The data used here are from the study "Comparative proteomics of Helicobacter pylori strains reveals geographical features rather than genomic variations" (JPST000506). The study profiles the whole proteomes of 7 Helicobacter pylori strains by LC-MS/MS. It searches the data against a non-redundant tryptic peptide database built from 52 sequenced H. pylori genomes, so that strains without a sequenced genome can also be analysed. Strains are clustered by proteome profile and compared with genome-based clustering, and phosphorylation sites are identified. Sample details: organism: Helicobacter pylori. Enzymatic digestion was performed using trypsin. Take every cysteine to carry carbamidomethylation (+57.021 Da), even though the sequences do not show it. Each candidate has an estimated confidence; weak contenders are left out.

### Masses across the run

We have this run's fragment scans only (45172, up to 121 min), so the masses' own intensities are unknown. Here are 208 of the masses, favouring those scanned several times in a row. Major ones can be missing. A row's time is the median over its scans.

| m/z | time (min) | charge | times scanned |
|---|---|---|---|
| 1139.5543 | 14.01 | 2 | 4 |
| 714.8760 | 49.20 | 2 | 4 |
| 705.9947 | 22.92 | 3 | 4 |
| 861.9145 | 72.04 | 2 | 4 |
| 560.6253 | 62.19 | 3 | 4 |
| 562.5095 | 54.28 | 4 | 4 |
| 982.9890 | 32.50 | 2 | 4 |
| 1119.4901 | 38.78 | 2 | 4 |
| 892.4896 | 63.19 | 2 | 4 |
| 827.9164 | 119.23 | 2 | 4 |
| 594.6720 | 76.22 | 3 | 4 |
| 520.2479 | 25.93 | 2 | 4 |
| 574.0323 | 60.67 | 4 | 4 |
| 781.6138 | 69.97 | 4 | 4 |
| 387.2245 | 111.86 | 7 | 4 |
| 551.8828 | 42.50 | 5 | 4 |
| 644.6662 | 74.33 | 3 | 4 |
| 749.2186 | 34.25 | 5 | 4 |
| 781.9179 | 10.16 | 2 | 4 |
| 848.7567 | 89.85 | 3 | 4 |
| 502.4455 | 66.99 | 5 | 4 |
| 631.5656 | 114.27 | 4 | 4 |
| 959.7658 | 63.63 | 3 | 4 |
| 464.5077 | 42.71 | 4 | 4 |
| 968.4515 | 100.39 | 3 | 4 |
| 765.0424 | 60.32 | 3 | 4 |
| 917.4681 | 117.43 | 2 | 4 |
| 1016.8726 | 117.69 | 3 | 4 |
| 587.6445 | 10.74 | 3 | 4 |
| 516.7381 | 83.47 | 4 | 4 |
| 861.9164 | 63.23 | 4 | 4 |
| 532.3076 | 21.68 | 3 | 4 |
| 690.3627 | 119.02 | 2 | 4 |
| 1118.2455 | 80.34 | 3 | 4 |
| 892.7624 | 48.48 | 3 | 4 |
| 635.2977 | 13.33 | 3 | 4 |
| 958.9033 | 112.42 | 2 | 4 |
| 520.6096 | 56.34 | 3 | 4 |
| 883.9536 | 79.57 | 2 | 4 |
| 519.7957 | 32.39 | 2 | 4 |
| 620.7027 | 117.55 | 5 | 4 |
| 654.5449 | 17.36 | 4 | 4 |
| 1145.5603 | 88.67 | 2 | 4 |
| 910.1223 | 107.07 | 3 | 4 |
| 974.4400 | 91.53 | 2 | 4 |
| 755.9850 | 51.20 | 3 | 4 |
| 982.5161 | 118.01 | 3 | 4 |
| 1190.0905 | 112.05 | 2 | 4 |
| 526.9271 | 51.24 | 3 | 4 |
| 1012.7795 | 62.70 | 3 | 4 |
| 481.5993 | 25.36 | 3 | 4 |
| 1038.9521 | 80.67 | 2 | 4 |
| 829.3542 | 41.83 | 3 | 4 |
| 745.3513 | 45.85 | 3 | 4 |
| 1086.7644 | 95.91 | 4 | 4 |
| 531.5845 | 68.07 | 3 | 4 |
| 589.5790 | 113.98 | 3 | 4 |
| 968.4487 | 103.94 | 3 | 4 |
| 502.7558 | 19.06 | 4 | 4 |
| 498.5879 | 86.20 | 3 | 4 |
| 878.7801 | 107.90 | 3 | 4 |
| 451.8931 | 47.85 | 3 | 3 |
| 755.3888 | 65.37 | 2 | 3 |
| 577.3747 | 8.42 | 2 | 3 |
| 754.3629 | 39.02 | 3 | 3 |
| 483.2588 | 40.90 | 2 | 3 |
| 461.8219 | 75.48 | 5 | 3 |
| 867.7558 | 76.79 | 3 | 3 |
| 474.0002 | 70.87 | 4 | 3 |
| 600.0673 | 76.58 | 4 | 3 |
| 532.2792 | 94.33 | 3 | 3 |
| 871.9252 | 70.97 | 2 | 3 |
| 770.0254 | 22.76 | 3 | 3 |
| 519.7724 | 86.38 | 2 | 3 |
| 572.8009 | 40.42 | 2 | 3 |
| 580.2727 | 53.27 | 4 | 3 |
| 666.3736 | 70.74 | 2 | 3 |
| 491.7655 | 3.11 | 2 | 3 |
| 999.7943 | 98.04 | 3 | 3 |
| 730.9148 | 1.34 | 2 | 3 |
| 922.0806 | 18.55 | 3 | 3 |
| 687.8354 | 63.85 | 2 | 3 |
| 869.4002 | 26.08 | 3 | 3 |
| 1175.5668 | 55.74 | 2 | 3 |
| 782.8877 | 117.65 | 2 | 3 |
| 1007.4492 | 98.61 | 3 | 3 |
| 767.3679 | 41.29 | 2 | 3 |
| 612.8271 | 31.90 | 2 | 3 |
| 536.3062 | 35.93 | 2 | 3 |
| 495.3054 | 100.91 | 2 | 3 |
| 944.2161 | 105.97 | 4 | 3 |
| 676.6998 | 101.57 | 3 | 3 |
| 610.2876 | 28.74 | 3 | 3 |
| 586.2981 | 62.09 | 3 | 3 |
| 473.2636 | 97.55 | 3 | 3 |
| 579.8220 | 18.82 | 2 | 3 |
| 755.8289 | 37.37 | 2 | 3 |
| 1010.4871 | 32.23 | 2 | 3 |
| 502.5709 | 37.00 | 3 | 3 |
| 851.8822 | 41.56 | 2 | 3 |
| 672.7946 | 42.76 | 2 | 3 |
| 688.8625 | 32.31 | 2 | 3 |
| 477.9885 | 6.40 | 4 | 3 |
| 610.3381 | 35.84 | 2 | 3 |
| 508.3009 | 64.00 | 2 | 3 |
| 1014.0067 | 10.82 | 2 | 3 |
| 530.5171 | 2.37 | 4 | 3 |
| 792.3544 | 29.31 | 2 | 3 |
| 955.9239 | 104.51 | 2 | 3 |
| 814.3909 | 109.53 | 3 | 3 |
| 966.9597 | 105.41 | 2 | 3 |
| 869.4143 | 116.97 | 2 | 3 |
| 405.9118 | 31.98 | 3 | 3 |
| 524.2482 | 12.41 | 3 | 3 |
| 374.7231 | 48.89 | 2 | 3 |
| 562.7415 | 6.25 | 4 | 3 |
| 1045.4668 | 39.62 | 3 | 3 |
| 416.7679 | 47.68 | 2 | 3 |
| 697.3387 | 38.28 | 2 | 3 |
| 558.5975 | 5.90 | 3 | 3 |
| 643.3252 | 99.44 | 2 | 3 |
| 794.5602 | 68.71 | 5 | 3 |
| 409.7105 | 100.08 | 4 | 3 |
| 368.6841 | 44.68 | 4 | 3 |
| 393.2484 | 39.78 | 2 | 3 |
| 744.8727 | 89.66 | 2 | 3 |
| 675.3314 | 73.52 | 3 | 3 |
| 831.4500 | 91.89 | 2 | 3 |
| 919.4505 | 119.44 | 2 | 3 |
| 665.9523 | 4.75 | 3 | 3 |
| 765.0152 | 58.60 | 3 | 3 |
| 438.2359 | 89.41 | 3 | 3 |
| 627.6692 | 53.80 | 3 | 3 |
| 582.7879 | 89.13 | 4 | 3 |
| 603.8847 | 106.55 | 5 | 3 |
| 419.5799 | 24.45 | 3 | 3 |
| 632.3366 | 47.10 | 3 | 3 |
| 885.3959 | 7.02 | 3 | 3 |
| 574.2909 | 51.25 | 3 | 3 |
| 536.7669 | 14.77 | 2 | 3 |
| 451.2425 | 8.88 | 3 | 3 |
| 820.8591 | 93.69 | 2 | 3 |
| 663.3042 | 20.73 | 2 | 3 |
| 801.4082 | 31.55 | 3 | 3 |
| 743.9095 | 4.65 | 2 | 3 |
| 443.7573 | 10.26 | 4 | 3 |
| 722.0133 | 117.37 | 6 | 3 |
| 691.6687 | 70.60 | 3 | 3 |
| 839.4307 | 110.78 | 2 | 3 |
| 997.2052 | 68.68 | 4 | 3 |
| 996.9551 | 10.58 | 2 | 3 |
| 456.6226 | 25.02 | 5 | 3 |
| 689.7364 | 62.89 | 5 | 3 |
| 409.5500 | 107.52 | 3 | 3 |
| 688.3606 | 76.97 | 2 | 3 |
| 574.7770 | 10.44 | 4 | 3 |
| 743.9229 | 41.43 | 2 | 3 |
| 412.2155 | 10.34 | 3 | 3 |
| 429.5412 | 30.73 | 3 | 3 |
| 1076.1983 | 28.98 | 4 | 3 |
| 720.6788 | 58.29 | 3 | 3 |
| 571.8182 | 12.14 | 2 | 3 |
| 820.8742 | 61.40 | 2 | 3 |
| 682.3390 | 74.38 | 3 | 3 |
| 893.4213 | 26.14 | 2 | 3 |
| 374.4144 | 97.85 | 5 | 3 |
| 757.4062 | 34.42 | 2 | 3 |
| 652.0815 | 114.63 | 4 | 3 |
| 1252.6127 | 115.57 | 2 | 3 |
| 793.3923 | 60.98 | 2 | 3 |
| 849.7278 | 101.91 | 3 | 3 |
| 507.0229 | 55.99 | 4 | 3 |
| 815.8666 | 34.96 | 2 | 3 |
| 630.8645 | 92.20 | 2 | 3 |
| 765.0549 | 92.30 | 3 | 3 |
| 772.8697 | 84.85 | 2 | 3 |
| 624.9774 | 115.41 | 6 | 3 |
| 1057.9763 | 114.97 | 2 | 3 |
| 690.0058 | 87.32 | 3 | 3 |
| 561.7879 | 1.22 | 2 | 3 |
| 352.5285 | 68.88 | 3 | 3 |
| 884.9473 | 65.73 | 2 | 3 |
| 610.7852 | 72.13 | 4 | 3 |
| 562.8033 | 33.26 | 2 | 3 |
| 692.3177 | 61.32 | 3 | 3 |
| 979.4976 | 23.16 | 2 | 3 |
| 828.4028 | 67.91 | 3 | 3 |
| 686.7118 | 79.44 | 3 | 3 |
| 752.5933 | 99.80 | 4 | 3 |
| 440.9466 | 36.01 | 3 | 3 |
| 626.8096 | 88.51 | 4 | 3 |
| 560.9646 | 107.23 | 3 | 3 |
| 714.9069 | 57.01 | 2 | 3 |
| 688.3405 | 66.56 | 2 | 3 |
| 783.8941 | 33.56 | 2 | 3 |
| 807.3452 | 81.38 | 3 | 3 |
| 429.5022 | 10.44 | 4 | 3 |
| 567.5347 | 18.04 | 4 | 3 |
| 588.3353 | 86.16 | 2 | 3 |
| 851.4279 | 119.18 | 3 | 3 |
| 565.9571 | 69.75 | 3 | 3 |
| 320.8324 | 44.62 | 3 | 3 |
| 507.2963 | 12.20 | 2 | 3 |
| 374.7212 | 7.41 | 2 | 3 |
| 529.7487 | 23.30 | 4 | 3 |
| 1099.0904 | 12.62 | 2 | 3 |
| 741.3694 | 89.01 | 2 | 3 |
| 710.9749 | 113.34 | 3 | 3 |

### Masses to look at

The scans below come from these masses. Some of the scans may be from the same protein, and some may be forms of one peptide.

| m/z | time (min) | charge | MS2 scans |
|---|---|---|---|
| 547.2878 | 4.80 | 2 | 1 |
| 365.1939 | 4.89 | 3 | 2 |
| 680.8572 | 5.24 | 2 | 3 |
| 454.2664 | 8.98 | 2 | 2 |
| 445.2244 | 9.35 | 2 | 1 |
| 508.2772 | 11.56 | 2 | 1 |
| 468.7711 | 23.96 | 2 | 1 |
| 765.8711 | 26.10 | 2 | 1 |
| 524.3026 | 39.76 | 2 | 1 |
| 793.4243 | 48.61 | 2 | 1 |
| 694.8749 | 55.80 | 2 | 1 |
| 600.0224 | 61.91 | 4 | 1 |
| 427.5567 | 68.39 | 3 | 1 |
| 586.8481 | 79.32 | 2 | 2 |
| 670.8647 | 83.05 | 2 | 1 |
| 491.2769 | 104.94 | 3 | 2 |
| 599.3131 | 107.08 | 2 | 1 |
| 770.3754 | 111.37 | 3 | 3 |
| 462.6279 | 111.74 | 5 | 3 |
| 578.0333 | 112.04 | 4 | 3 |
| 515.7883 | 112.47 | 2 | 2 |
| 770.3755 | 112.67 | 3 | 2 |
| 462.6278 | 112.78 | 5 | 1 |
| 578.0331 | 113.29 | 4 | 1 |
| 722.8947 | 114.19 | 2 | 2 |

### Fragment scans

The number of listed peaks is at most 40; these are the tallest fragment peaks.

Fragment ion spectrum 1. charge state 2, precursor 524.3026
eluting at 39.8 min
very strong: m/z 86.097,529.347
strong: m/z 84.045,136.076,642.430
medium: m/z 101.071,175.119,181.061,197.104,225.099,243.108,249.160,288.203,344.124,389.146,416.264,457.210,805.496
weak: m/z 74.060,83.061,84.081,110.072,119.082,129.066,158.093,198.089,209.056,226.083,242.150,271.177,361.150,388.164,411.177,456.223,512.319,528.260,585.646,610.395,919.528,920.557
Candidates:
- QNYILQIR, 0.99
Annotation: 84.045 (imm. Q-NH3) | 86.097 (imm. L/I) | 101.071 (a1+) | 136.076 (imm. Y) | 158.093 (y1-NH3+) | 175.119 (y1+) | 225.099 (b2-H2O+) | 226.083 (b2-NH3+) | 242.150 (internal LQ) | 243.108 (b2+) | 271.177 (y2-NH3+) | 288.203 (y2+) | 388.164 (b3-H2O+) | 389.146 (b3-NH3+) | 416.264 (y3+) | 512.319 (y4-NH3+) | 529.347 (y4+) | 642.430 (y5+) | 805.496 (y6+) | 919.528 (y7+)

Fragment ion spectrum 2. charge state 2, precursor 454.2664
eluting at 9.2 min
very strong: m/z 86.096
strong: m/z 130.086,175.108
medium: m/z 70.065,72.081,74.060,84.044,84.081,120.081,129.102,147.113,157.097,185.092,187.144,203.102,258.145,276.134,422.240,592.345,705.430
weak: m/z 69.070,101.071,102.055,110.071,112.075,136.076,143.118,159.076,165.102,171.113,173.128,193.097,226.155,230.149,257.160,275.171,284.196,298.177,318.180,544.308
Candidates:
- TTIGIFQK, 0.99
Annotation: 74.060 (a1+) | 84.044 (imm. Q-NH3) | 84.081 (imm. K-NH3) | 86.096 (imm. L/I) | 101.071 (imm. Q) | 120.081 (imm. F) | 129.102 (y1-H2O+) | 130.086 (y1-NH3+) | 143.118 (internal IG-CO) | 147.113 (y1+) | 171.113 (internal IG) | 175.108 (a2+) | 185.092 (b2-H2O+) | 203.102 (b2+) | 257.160 (y2-H2O+) | 258.145 (y2-NH3+) | 275.171 (y2+) | 276.134 (internal FQ) | 284.196 (internal IGI) | 298.177 (b3-H2O+) | 318.180 (internal GIF) | 422.240 (y3+) | 592.345 (y5+) | 705.430 (y6+)

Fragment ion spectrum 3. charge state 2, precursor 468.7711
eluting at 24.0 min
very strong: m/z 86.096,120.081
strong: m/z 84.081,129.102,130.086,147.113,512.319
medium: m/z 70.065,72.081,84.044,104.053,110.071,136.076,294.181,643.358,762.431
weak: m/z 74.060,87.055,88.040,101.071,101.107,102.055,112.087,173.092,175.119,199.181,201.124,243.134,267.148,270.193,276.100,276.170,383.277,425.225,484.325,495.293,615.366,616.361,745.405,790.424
Candidates:
- RLLEMFK, 0.98
Annotation: 84.044 (imm. E-H2O) | 84.081 (imm. K-NH3) | 86.096 (imm. L/I) | 101.107 (imm. K) | 102.055 (imm. E) | 104.053 (imm. M) | 112.087 (imm. R-NH3) | 120.081 (imm. F) | 129.102 (y1-H2O+) | 130.086 (y1-NH3+) | 147.113 (y1+) | 243.134 (internal LE) | 270.193 (b2+) | 276.170 (y2-H2O+) | 294.181 (y2+) | 383.277 (b3+) | 425.225 (y3+) | 484.325 (a4+) | 495.293 (b4-NH3+) | 512.319 (b4+) | 615.366 (a5+) | 643.358 (b5+) | 762.431 (a6+) | 790.424 (b6+)

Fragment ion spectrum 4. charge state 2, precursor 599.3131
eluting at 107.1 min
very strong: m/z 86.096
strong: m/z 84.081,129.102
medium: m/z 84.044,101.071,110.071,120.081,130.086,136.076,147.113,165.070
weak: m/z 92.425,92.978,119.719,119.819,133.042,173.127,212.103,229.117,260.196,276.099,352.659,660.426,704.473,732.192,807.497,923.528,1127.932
Candidates:
- M[Oxidation]QDFSSLLLK, 0.99
Annotation: 84.044 (imm. Q-NH3) | 84.081 (imm. K-NH3) | 86.096 (imm. L/I) | 101.071 (imm. Q) | 120.081 (imm. F) | 129.102 (y1-H2O+) | 130.086 (y1-NH3+) | 147.113 (y1+) | 212.103 (b2-CH4SO+) | 260.196 (y2+) | 276.099 (b2+) | 660.426 (y6+) | 807.497 (y7+)

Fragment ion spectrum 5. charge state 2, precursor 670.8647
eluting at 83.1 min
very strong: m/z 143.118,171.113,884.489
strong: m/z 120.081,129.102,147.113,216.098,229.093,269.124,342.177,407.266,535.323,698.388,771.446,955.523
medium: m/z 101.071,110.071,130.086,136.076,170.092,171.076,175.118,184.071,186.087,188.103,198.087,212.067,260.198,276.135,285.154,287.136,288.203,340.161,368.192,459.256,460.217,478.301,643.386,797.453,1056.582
Candidates:
- VANTASVYGAFLK, 0.99
Annotation: 120.081 (imm. F) | 129.102 (y1-H2O+) | 130.086 (y1-NH3+) | 136.076 (imm. Y) | 143.118 (a2+) | 147.113 (y1+) | 171.113 (b2+) | 186.087 (internal AN) | 188.103 (internal NT-CO) | 198.087 (internal NT-H2O) | 216.098 (internal NT) | 260.198 (y2+) | 269.124 (internal ANT-H2O) | 276.135 (internal GAF) | 285.154 (b3+) | 287.136 (internal ANT) | 368.192 (b4-H2O+) | 407.266 (y3+) | 478.301 (y4+) | 535.323 (y5+) | 698.388 (y6+) | 797.453 (y7+) | 884.489 (y8+) | 955.523 (y9+) | 1056.582 (y10+)

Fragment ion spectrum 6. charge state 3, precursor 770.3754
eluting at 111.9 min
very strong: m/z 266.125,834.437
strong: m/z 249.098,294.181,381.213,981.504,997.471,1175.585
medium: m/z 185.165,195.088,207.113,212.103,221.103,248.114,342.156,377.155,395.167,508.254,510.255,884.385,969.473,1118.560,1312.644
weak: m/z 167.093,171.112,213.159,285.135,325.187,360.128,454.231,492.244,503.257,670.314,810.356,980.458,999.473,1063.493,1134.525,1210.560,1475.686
Candidates:
- HQEIFDNLHGHFPNIESFK, 0.99
Annotation: 167.093 (internal HG-CO) | 195.088 (internal HG) | 212.103 (internal PN) | 248.114 (b2-H2O+) | 249.098 (b2-NH3+) | 266.125 (b2+) | 285.135 (internal HF) | 294.181 (y2+) | 325.187 (internal PNI) | 342.156 (internal GHF) | 377.155 (b3-H2O+) | 381.213 (y3+) | 395.167 (b3+) | 454.231 (internal PNIE) | 492.244 (y4-H2O+) | 508.254 (b4+) | 510.255 (y4+) | 834.437 (y7+) | 884.385 (b7+) | 969.473 (a8+) | 981.504 (y8+) | 997.471 (b8+) | 999.473 (b17-H2O++) | 1118.560 (y9+) | 1134.525 (b9+) | 1175.585 (y10+) | 1312.644 (y11+) | 1475.686 (b12+)

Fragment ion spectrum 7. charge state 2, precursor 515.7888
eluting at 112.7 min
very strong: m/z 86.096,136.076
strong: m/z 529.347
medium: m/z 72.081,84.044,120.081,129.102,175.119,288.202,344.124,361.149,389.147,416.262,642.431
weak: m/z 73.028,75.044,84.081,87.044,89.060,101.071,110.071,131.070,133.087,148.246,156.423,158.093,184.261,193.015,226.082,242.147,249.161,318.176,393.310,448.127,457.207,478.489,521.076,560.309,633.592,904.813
Against scan 1, the neutral mass is about 17.03 Da lighter. Recurring here: that scan's y1+, y2+, y3+, y4+ and y5+. Shifted by that mass: that scan's b2+ to 226.082.
Candidates:
- [Gln->pyro-Glu]-QNYILQIR, 0.99
Annotation: 84.044 (a1+) | 86.096 (imm. L/I) | 101.071 (imm. Q) | 136.076 (imm. Y) | 158.093 (y1-NH3+) | 175.119 (y1+) | 226.082 (b2+) | 288.202 (y2+) | 361.149 (a3+) | 389.147 (b3+) | 416.262 (y3+) | 529.347 (y4+) | 642.431 (y5+)

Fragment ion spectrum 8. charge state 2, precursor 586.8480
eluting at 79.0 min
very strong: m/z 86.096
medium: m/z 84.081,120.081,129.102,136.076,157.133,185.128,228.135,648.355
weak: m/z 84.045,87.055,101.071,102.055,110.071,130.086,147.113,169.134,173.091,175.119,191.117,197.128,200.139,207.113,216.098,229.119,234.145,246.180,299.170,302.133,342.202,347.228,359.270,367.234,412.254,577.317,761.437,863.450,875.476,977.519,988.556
Candidates:
- IALNIATELSK, 0.99
Annotation: 84.045 (imm. E-H2O) | 84.081 (imm. K-NH3) | 86.096 (imm. L/I) | 87.055 (imm. N) | 102.055 (imm. E) | 129.102 (y1-H2O+) | 130.086 (y1-NH3+) | 147.113 (y1+) | 157.133 (a2+) | 173.091 (internal AT) | 185.128 (b2+) | 200.139 (internal LN-CO) | 228.135 (internal LN) | 234.145 (y2+) | 299.170 (internal ALN) | 302.133 (internal ATE) | 347.228 (y3+) | 412.254 (b4+) | 577.317 (y5+) | 648.355 (y6+) | 761.437 (y7+) | 875.476 (y8+) | 988.556 (y9+)

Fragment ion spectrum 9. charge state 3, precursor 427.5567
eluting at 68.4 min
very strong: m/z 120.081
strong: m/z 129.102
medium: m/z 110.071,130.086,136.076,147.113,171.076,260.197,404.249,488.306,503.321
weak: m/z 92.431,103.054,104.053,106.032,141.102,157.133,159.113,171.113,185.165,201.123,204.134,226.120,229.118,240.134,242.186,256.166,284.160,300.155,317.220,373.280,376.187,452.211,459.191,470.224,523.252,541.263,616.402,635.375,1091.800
Candidates:
- [Acetyl]-KEQSMIDFLK, 0.85
Annotation: 104.053 (imm. M) | 120.081 (imm. F) | 129.102 (y1-H2O+) | 130.086 (y1-NH3+) | 147.113 (y1+) | 171.113 (b1+) | 201.123 (internal ID-CO) | 204.134 (y3++) | 229.118 (internal ID) | 242.186 (y2-H2O+) | 260.197 (y2+) | 300.155 (b2+) | 376.187 (internal IDF) | 635.375 (y5+)

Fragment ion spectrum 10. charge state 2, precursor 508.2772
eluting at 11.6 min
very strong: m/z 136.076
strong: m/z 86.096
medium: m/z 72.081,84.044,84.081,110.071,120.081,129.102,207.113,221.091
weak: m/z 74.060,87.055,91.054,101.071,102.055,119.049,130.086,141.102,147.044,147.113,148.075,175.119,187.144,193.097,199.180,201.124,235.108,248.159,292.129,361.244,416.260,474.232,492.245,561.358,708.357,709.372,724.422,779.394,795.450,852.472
Candidates:
- YGAYSLITK, 0.90
Annotation: 74.060 (imm. T) | 84.081 (imm. K-NH3) | 86.096 (imm. L/I) | 129.102 (y1-H2O+) | 130.086 (y1-NH3+) | 136.076 (imm. Y) | 147.113 (y1+) | 193.097 (a2+) | 201.124 (internal SL) | 207.113 (internal AY-CO) | 221.091 (b2+) | 235.108 (internal AY) | 248.159 (y2+) | 292.129 (b3+) | 361.244 (y3+) | 561.358 (y5+) | 724.422 (y6+) | 795.450 (y7+) | 852.472 (y8+)

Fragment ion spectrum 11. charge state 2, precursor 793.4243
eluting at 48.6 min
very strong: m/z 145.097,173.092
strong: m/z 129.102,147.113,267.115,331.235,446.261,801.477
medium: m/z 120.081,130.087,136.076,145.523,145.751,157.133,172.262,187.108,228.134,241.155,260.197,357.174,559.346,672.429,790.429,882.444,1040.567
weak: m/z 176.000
Candidates:
- TALNEQQEILN[Deamidated]ALK, 0.99
Annotation: 129.102 (y1-H2O+) | 130.087 (y1-NH3+) | 145.097 (a2+) | 147.113 (y1+) | 173.092 (b2+) | 228.134 (internal LN) | 260.197 (y2+) | 331.235 (y3+) | 357.174 (internal LNE) | 446.261 (y4+) | 559.346 (y5+) | 672.429 (y6+) | 801.477 (y7+) | 1040.567 (y9-NH3+)

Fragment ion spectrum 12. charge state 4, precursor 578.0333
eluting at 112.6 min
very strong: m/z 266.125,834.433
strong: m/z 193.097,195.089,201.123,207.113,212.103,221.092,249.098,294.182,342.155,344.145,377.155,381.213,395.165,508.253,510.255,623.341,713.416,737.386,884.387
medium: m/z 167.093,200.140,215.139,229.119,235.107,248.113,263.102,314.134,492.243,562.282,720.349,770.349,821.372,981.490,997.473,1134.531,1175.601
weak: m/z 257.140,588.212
Same neutral mass as scan 6, in a different charge state. The peaks in common include scan 6's b8+, b9+, y2+, y3+, y4+, y7+, y8+ and y10+.
Candidates:
- HQEIFDNLHGHFPNIESFK, 0.99
Annotation: 167.093 (internal HG-CO) | 195.089 (internal HG) | 207.113 (internal SF-CO) | 212.103 (internal PN) | 235.107 (internal SF) | 248.113 (b2-H2O+) | 249.098 (b2-NH3+) | 263.102 (internal FD) | 266.125 (b2+) | 294.182 (y2+) | 342.155 (internal GHF) | 377.155 (b3-H2O+) | 381.213 (y3+) | 395.165 (b3+) | 492.243 (y4-H2O+) | 508.253 (b4+) | 510.255 (y4+) | 623.341 (y5+) | 720.349 (y6-NH3+) | 737.386 (y6+) | 770.349 (b6+) | 834.433 (y7+) | 884.387 (b7+) | 981.490 (y8+) | 997.473 (b8+) | 1134.531 (b9+) | 1175.601 (y10+)

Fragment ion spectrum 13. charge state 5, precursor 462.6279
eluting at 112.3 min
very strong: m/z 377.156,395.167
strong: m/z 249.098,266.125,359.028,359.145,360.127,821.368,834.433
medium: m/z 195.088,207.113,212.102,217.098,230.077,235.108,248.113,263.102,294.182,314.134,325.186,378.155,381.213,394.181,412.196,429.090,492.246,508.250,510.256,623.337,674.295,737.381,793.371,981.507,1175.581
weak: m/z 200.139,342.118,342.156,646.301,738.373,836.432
Same neutral mass as scan 12, in a different charge state and at about the same time. Recurring here: scan 12's y2+, y3+, y4+, y5+, y6+, y7+, y8+ and y10+.
Candidates:
- HQEIFDNLHGHFPNIESFK, 0.99
Annotation: 195.088 (internal HG) | 207.113 (internal SF-CO) | 212.102 (internal PN) | 217.098 (internal SF-H2O) | 230.077 (internal DN) | 235.108 (internal SF) | 248.113 (b2-H2O+) | 249.098 (b2-NH3+) | 263.102 (internal FD) | 266.125 (b2+) | 294.182 (y2+) | 325.186 (internal PNI) | 342.156 (internal GHF) | 377.156 (b3-H2O+) | 381.213 (y3+) | 395.167 (b3+) | 492.246 (y4-H2O+) | 508.250 (b4+) | 510.256 (y4+) | 623.337 (y5+) | 737.381 (y6+) | 834.433 (y7+) | 981.507 (y8+) | 1175.581 (y10+)

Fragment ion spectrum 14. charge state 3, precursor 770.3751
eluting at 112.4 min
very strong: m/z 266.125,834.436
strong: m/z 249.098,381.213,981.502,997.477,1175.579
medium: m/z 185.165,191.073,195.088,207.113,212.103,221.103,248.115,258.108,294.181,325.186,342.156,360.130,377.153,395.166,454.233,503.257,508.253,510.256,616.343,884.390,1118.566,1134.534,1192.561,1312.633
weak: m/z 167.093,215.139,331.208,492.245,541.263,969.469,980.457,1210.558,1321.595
Same neutral mass as scan 13, in a different charge state and at about the same time. The peaks in common include scan 13's b3+, b4+, y2+, y3+, y4+, y7+, y8+ and y10+.
Candidates:
- HQEIFDNLHGHFPNIESFK, 0.99
Annotation: 167.093 (internal HG-CO) | 195.088 (internal HG) | 212.103 (internal PN) | 248.115 (b2-H2O+) | 249.098 (b2-NH3+) | 258.108 (internal QE) | 266.125 (b2+) | 294.181 (y2+) | 325.186 (internal PNI) | 342.156 (internal GHF) | 377.153 (b3-H2O+) | 381.213 (y3+) | 395.166 (b3+) | 492.245 (y4-H2O+) | 508.253 (b4+) | 510.256 (y4+) | 541.263 (internal PNIES) | 834.436 (y7+) | 884.390 (b7+) | 980.457 (b8-NH3+) | 981.502 (y8+) | 997.477 (b8+) | 1118.566 (y9+) | 1134.534 (b9+) | 1175.579 (y10+) | 1312.633 (y11+)

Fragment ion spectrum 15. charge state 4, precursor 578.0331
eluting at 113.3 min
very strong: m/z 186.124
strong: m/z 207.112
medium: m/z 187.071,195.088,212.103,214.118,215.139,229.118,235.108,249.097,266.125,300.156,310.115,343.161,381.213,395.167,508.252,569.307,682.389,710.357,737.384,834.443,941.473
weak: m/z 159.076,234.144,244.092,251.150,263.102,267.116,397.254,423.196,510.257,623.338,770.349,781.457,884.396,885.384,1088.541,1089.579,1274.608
Same neutral mass as scan 13, in a different charge state. Shared peaks include that scan's b2+, b3+, b4+, y3+, y4+, y5+, y6+ and y7+.
Candidates:
- HQEIFDNLHGHFPNIESFK, 0.99
Annotation: 249.097 (b2-NH3+) | 266.125 (b2+) | 343.161 (internal DNL) | 381.213 (y3+) | 395.167 (b3+) | 508.252 (b4+) | 510.257 (y4+) | 623.338 (y5+) | 737.384 (y6+) | 770.349 (b6+) | 834.443 (y7+) | 884.396 (b7+)

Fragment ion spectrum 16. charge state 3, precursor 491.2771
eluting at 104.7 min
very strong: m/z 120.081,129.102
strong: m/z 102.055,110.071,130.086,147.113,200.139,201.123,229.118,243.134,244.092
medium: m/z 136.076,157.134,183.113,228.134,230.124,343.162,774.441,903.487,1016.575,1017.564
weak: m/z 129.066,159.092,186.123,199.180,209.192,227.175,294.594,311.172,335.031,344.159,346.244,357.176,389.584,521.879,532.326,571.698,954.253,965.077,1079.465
Candidates:
- VENILEIEWAKK, 0.99
Annotation: 102.055 (imm. E) | 129.102 (y1-H2O+) | 130.086 (y1-NH3+) | 147.113 (y1+) | 159.092 (imm. W) | 201.123 (a2+) | 229.118 (b2+) | 343.162 (b3+) | 346.244 (y3+) | 357.176 (internal ENI) | 532.326 (y4+) | 774.441 (y6+) | 903.487 (y7+) | 1016.575 (y8+)

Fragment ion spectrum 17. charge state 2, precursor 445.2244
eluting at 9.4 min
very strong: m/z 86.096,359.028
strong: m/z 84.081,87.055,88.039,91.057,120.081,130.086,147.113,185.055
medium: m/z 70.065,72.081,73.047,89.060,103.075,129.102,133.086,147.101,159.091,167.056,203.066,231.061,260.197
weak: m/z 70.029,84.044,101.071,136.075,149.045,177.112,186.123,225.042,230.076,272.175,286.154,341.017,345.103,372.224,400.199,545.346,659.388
Candidates:
- DDNVWLK, 0.90
Annotation: 72.081 (imm. V) | 84.081 (imm. K-NH3) | 86.096 (imm. L/I) | 87.055 (imm. N) | 88.039 (a1+) | 129.102 (y1-H2O+) | 130.086 (y1-NH3+) | 147.113 (y1+) | 159.091 (imm. W) | 203.066 (a2+) | 230.076 (internal DN) | 231.061 (b2+) | 260.197 (y2+) | 286.154 (internal VW) | 345.103 (b3+) | 400.199 (internal NVW) | 545.346 (y4+) | 659.388 (y5+)

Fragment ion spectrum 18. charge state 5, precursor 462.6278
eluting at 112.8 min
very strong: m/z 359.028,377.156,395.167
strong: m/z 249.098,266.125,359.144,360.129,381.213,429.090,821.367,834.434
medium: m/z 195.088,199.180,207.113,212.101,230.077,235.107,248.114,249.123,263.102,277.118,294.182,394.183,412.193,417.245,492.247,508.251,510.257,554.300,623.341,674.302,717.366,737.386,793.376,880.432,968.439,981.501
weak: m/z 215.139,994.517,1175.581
The same precursor as scan 13. Shared peaks include that scan's y2+, y3+, y4+, y5+, y6+, y7+, y8+ and y10+.
Candidates:
- HQEIFDNLHGHFPNIESFK, 0.99
Annotation: 195.088 (internal HG) | 207.113 (internal SF-CO) | 212.101 (internal PN) | 230.077 (internal DN) | 235.107 (internal SF) | 248.114 (b2-H2O+) | 249.098 (b2-NH3+) | 263.102 (internal FD) | 266.125 (b2+) | 294.182 (y2+) | 377.156 (b3-H2O+) | 381.213 (y3+) | 395.167 (b3+) | 492.247 (y4-H2O+) | 508.251 (b4+) | 510.257 (y4+) | 623.341 (y5+) | 737.386 (y6+) | 834.434 (y7+) | 981.501 (y8+) | 1175.581 (y10+)
Likely interfering peptide: FELLYYHLER/3 at m/z 461.58, with 277.118 (b2+) | 417.245 (y3+) | 554.300 (y4+) | 717.366 (y5+) | 880.432 (y6+)

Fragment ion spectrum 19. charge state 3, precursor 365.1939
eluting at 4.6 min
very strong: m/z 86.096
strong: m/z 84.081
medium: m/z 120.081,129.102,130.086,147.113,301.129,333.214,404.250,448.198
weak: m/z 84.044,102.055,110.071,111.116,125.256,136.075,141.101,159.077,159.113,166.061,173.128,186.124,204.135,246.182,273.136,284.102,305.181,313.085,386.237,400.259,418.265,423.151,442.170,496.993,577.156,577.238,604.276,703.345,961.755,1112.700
Candidates:
- YHFEIASVK, 0.99
Annotation: 84.044 (imm. E-H2O) | 84.081 (imm. K-NH3) | 86.096 (imm. L/I) | 102.055 (imm. E) | 110.071 (imm. H) | 120.081 (imm. F) | 129.102 (y1-H2O+) | 130.086 (y1-NH3+) | 136.075 (imm. Y) | 147.113 (y1+) | 159.077 (internal AS) | 246.182 (y2+) | 273.136 (a2+) | 301.129 (b2+) | 333.214 (y3+) | 386.237 (y4-H2O+) | 404.250 (y4+) | 448.198 (b3+) | 577.238 (b4+)

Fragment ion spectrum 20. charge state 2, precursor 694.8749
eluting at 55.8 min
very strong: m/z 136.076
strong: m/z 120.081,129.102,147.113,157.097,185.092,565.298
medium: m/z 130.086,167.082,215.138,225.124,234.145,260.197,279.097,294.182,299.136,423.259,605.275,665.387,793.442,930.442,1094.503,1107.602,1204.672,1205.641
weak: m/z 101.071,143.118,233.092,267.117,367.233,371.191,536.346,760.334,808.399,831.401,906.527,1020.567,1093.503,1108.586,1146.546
Candidates:
- PSPSNIQELYLK, 0.99
Annotation: 101.071 (imm. Q) | 129.102 (y1-H2O+) | 130.086 (y1-NH3+) | 136.076 (imm. Y) | 147.113 (y1+) | 157.097 (a2+) | 167.082 (b2-H2O+) | 185.092 (b2+) | 260.197 (y2+) | 299.136 (internal PSN) | 371.191 (internal IQE) | 423.259 (y3+) | 536.346 (y4+) | 665.387 (y5+) | 793.442 (y6+) | 906.527 (y7+) | 1020.567 (y8+) | 1107.602 (y9+)

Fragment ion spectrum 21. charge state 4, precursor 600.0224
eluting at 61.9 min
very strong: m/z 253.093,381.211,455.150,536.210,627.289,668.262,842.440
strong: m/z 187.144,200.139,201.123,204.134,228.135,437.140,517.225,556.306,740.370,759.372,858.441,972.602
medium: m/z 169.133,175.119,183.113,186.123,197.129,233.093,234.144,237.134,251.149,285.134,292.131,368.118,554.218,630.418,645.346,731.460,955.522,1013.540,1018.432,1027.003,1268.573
Candidates:
- DHDSVNYAQVHLESEYEFSK, 0.90
Annotation: 234.144 (y2+) | 253.093 (b2+) | 368.118 (b3+) | 381.211 (y3+) | 437.140 (b4-H2O+) | 455.150 (b4+) | 536.210 (b5-H2O+) | 554.218 (b5+) | 668.262 (b6+) | 1018.432 (y8+) | 1268.573 (y10+)

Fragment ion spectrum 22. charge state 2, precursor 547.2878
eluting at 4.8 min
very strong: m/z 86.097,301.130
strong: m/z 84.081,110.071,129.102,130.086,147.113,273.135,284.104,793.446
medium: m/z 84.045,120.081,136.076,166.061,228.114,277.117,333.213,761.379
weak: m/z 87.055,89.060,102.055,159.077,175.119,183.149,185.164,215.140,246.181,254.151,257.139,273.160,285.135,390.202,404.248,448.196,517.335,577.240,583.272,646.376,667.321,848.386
The same neutral mass as scan 19, at another charge and at about the same time. Shared peaks include that scan's b2+, b3+, b4+, y1+, y2+, y3+ and y4+.
Candidates:
- YHFEIASVK, 0.99
Annotation: 84.045 (imm. E-H2O) | 84.081 (imm. K-NH3) | 86.097 (imm. L/I) | 102.055 (imm. E) | 110.071 (imm. H) | 120.081 (imm. F) | 129.102 (y1-H2O+) | 130.086 (y1-NH3+) | 136.076 (imm. Y) | 147.113 (y1+) | 159.077 (internal AS) | 246.181 (y2+) | 257.139 (internal HF-CO) | 273.135 (a2+) | 277.117 (internal FE) | 285.135 (internal HF) | 301.130 (b2+) | 333.213 (y3+) | 390.202 (internal FEI) | 404.248 (y4+) | 448.196 (b3+) | 517.335 (y5+) | 577.240 (b4+) | 646.376 (y6+) | 793.446 (y7+) | 848.386 (b7+)

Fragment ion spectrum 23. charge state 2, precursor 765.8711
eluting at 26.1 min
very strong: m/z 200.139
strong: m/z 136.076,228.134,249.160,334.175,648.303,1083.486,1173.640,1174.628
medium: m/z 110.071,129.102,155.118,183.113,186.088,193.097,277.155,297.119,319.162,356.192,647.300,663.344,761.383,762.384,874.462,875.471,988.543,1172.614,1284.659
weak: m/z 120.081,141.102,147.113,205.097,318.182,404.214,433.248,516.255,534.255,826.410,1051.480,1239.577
Candidates:
- GFIYSHYSLGGSSR, 0.90
Annotation: 110.071 (imm. H) | 120.081 (imm. F) | 136.076 (imm. Y) | 205.097 (b2+) | 318.182 (b3+) | 663.344 (y7+) | 826.410 (y8+)

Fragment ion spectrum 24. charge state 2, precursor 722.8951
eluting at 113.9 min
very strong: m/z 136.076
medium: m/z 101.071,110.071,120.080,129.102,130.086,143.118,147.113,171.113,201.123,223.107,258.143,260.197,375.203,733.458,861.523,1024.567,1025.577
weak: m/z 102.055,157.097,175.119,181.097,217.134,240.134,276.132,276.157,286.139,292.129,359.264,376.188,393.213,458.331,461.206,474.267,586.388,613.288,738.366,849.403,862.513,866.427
Candidates:
- LGSYYQFQVVIK, 0.99
Annotation: 101.071 (imm. Q) | 120.080 (imm. F) | 129.102 (y1-H2O+) | 130.086 (y1-NH3+) | 136.076 (imm. Y) | 143.118 (a2+) | 147.113 (y1+) | 171.113 (b2+) | 240.134 (b3-H2O+) | 258.143 (b3+) | 260.197 (y2+) | 276.132 (internal QF) | 292.129 (internal YQ) | 359.264 (y3+) | 375.203 (internal FQV) | 458.331 (y4+) | 474.267 (internal FQVV) | 586.388 (y5+) | 733.458 (y6+) | 861.523 (y7+) | 1024.567 (y8+) | 1025.577 (y8+ isotope)

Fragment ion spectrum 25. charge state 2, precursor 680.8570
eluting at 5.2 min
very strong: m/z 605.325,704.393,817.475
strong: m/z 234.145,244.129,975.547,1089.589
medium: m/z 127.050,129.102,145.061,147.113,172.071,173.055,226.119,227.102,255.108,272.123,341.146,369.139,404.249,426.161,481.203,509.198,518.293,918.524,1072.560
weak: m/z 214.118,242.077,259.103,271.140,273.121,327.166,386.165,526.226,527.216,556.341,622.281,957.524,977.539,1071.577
Candidates: not identified

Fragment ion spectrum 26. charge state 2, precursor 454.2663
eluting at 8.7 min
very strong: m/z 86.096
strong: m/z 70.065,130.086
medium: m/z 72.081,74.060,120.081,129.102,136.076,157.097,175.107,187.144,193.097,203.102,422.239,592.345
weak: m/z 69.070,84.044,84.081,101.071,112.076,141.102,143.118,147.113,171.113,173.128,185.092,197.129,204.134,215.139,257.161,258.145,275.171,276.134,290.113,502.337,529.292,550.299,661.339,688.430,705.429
Same precursor as scan 2. The peaks in common include that scan's b2+, y1+, y2+, y3+, y5+ and y6+.
Candidates:
- TTIGIFQK, 0.99
Annotation: 74.060 (a1+) | 84.044 (imm. Q-NH3) | 84.081 (imm. K-NH3) | 86.096 (imm. L/I) | 101.071 (imm. Q) | 120.081 (imm. F) | 129.102 (y1-H2O+) | 130.086 (y1-NH3+) | 143.118 (internal IG-CO) | 147.113 (y1+) | 171.113 (internal IG) | 175.107 (a2+) | 185.092 (b2-H2O+) | 187.144 (internal TI-CO) | 197.129 (internal TI-H2O) | 203.102 (b2+) | 215.139 (internal TI) | 257.161 (y2-H2O+) | 258.145 (y2-NH3+) | 275.171 (y2+) | 276.134 (internal FQ) | 422.239 (y3+) | 592.345 (y5+) | 705.429 (y6+)

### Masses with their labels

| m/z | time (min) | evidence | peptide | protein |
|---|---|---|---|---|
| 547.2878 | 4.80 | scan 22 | YHFEIASVK | glyQ |
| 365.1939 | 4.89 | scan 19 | YHFEIASVK | glyQ |
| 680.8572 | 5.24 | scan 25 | unknown | - |
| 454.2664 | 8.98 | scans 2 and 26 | TTIGIFQK | Mechanosensitive ion channel family protein (A0A496H713) |
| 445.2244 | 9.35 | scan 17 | DDNVWLK | Mechanosensitive ion channel family protein (A0A496H713) |
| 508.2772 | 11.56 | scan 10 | YGAYSLITK | site-specific DNA-methyltransferase (adenine-specific) (A0A1A9H9H1) |
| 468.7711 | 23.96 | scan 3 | RLLEMFK | glyQ |
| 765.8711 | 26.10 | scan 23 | GFIYSHYSLGGSSR | site-specific DNA-methyltransferase (adenine-specific) (A0A1A9H9H1) |
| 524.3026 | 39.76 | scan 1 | QNYILQIR | glyQ |
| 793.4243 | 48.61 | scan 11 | TALNEQQEILN[Deamidated]ALK | Chemotaxis protein (A0A377RL64) |
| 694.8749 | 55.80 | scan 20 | PSPSNIQELYLK | glyQ |
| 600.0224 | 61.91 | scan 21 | DHDSVNYAQVHLESEYEFSK | glyQ |
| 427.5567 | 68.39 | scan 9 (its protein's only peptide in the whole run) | [Acetyl]-KEQSMIDFLK | Restriction endonuclease (A0AAC8SAS6) (rests on one peptide) |
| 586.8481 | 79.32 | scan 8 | IALNIATELSK | Mechanosensitive ion channel family protein (A0A496H713) |
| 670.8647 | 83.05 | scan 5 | VANTASVYGAFLK | site-specific DNA-methyltransferase (adenine-specific) (A0A1A9H9H1) |
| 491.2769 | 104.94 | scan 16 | VENILEIEWAKK | glyQ |
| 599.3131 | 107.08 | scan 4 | M[Oxidation]QDFSSLLLK | glyQ |
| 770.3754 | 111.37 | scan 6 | HQEIFDNLHGHFPNIESFK | Chemotaxis protein (A0A377RL64) |
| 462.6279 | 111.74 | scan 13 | HQEIFDNLHGHFPNIESFK | Chemotaxis protein (A0A377RL64) |
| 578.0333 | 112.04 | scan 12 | HQEIFDNLHGHFPNIESFK | Chemotaxis protein (A0A377RL64) |
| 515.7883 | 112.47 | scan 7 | [Gln->pyro-Glu]-QNYILQIR | glyQ |
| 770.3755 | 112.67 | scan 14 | HQEIFDNLHGHFPNIESFK | Chemotaxis protein (A0A377RL64) |
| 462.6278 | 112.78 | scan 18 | HQEIFDNLHGHFPNIESFK | Chemotaxis protein (A0A377RL64) |
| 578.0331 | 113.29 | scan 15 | HQEIFDNLHGHFPNIESFK | Chemotaxis protein (A0A377RL64) |
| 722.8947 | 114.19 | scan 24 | LGSYYQFQVVIK | glyQ |

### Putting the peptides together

- Scans 1, 3, 4, 7, 16, 19, 20, 21, 22 and 24: 8 peptides of Glycine--tRNA ligase alpha subunit (glyQ, A0A7K1P069). These scans cover residues 1-10, 72-95, 172-219 and 263-270 of its 298 residues.
- Scans 2, 8, 17 and 26: 3 peptides of Mechanosensitive ion channel family protein (DD751_01800, A0A496H713). These scans cover residues 40-46, 201-208 and 414-424 of its 523 residues.
- Scans 5, 10 and 23: 3 peptides of site-specific DNA-methyltransferase (adenine-specific) (AA973_05450, A0A1A9H9H1). These scans cover residues 93-106, 152-164 and 294-302 of its 329 residues.
- Scans 6, 11, 12, 13, 14, 15 and 18: 2 peptides of Chemotaxis protein (NCTC13094_00496, A0A377RL64). These scans cover residues 119-151 of its 239 residues.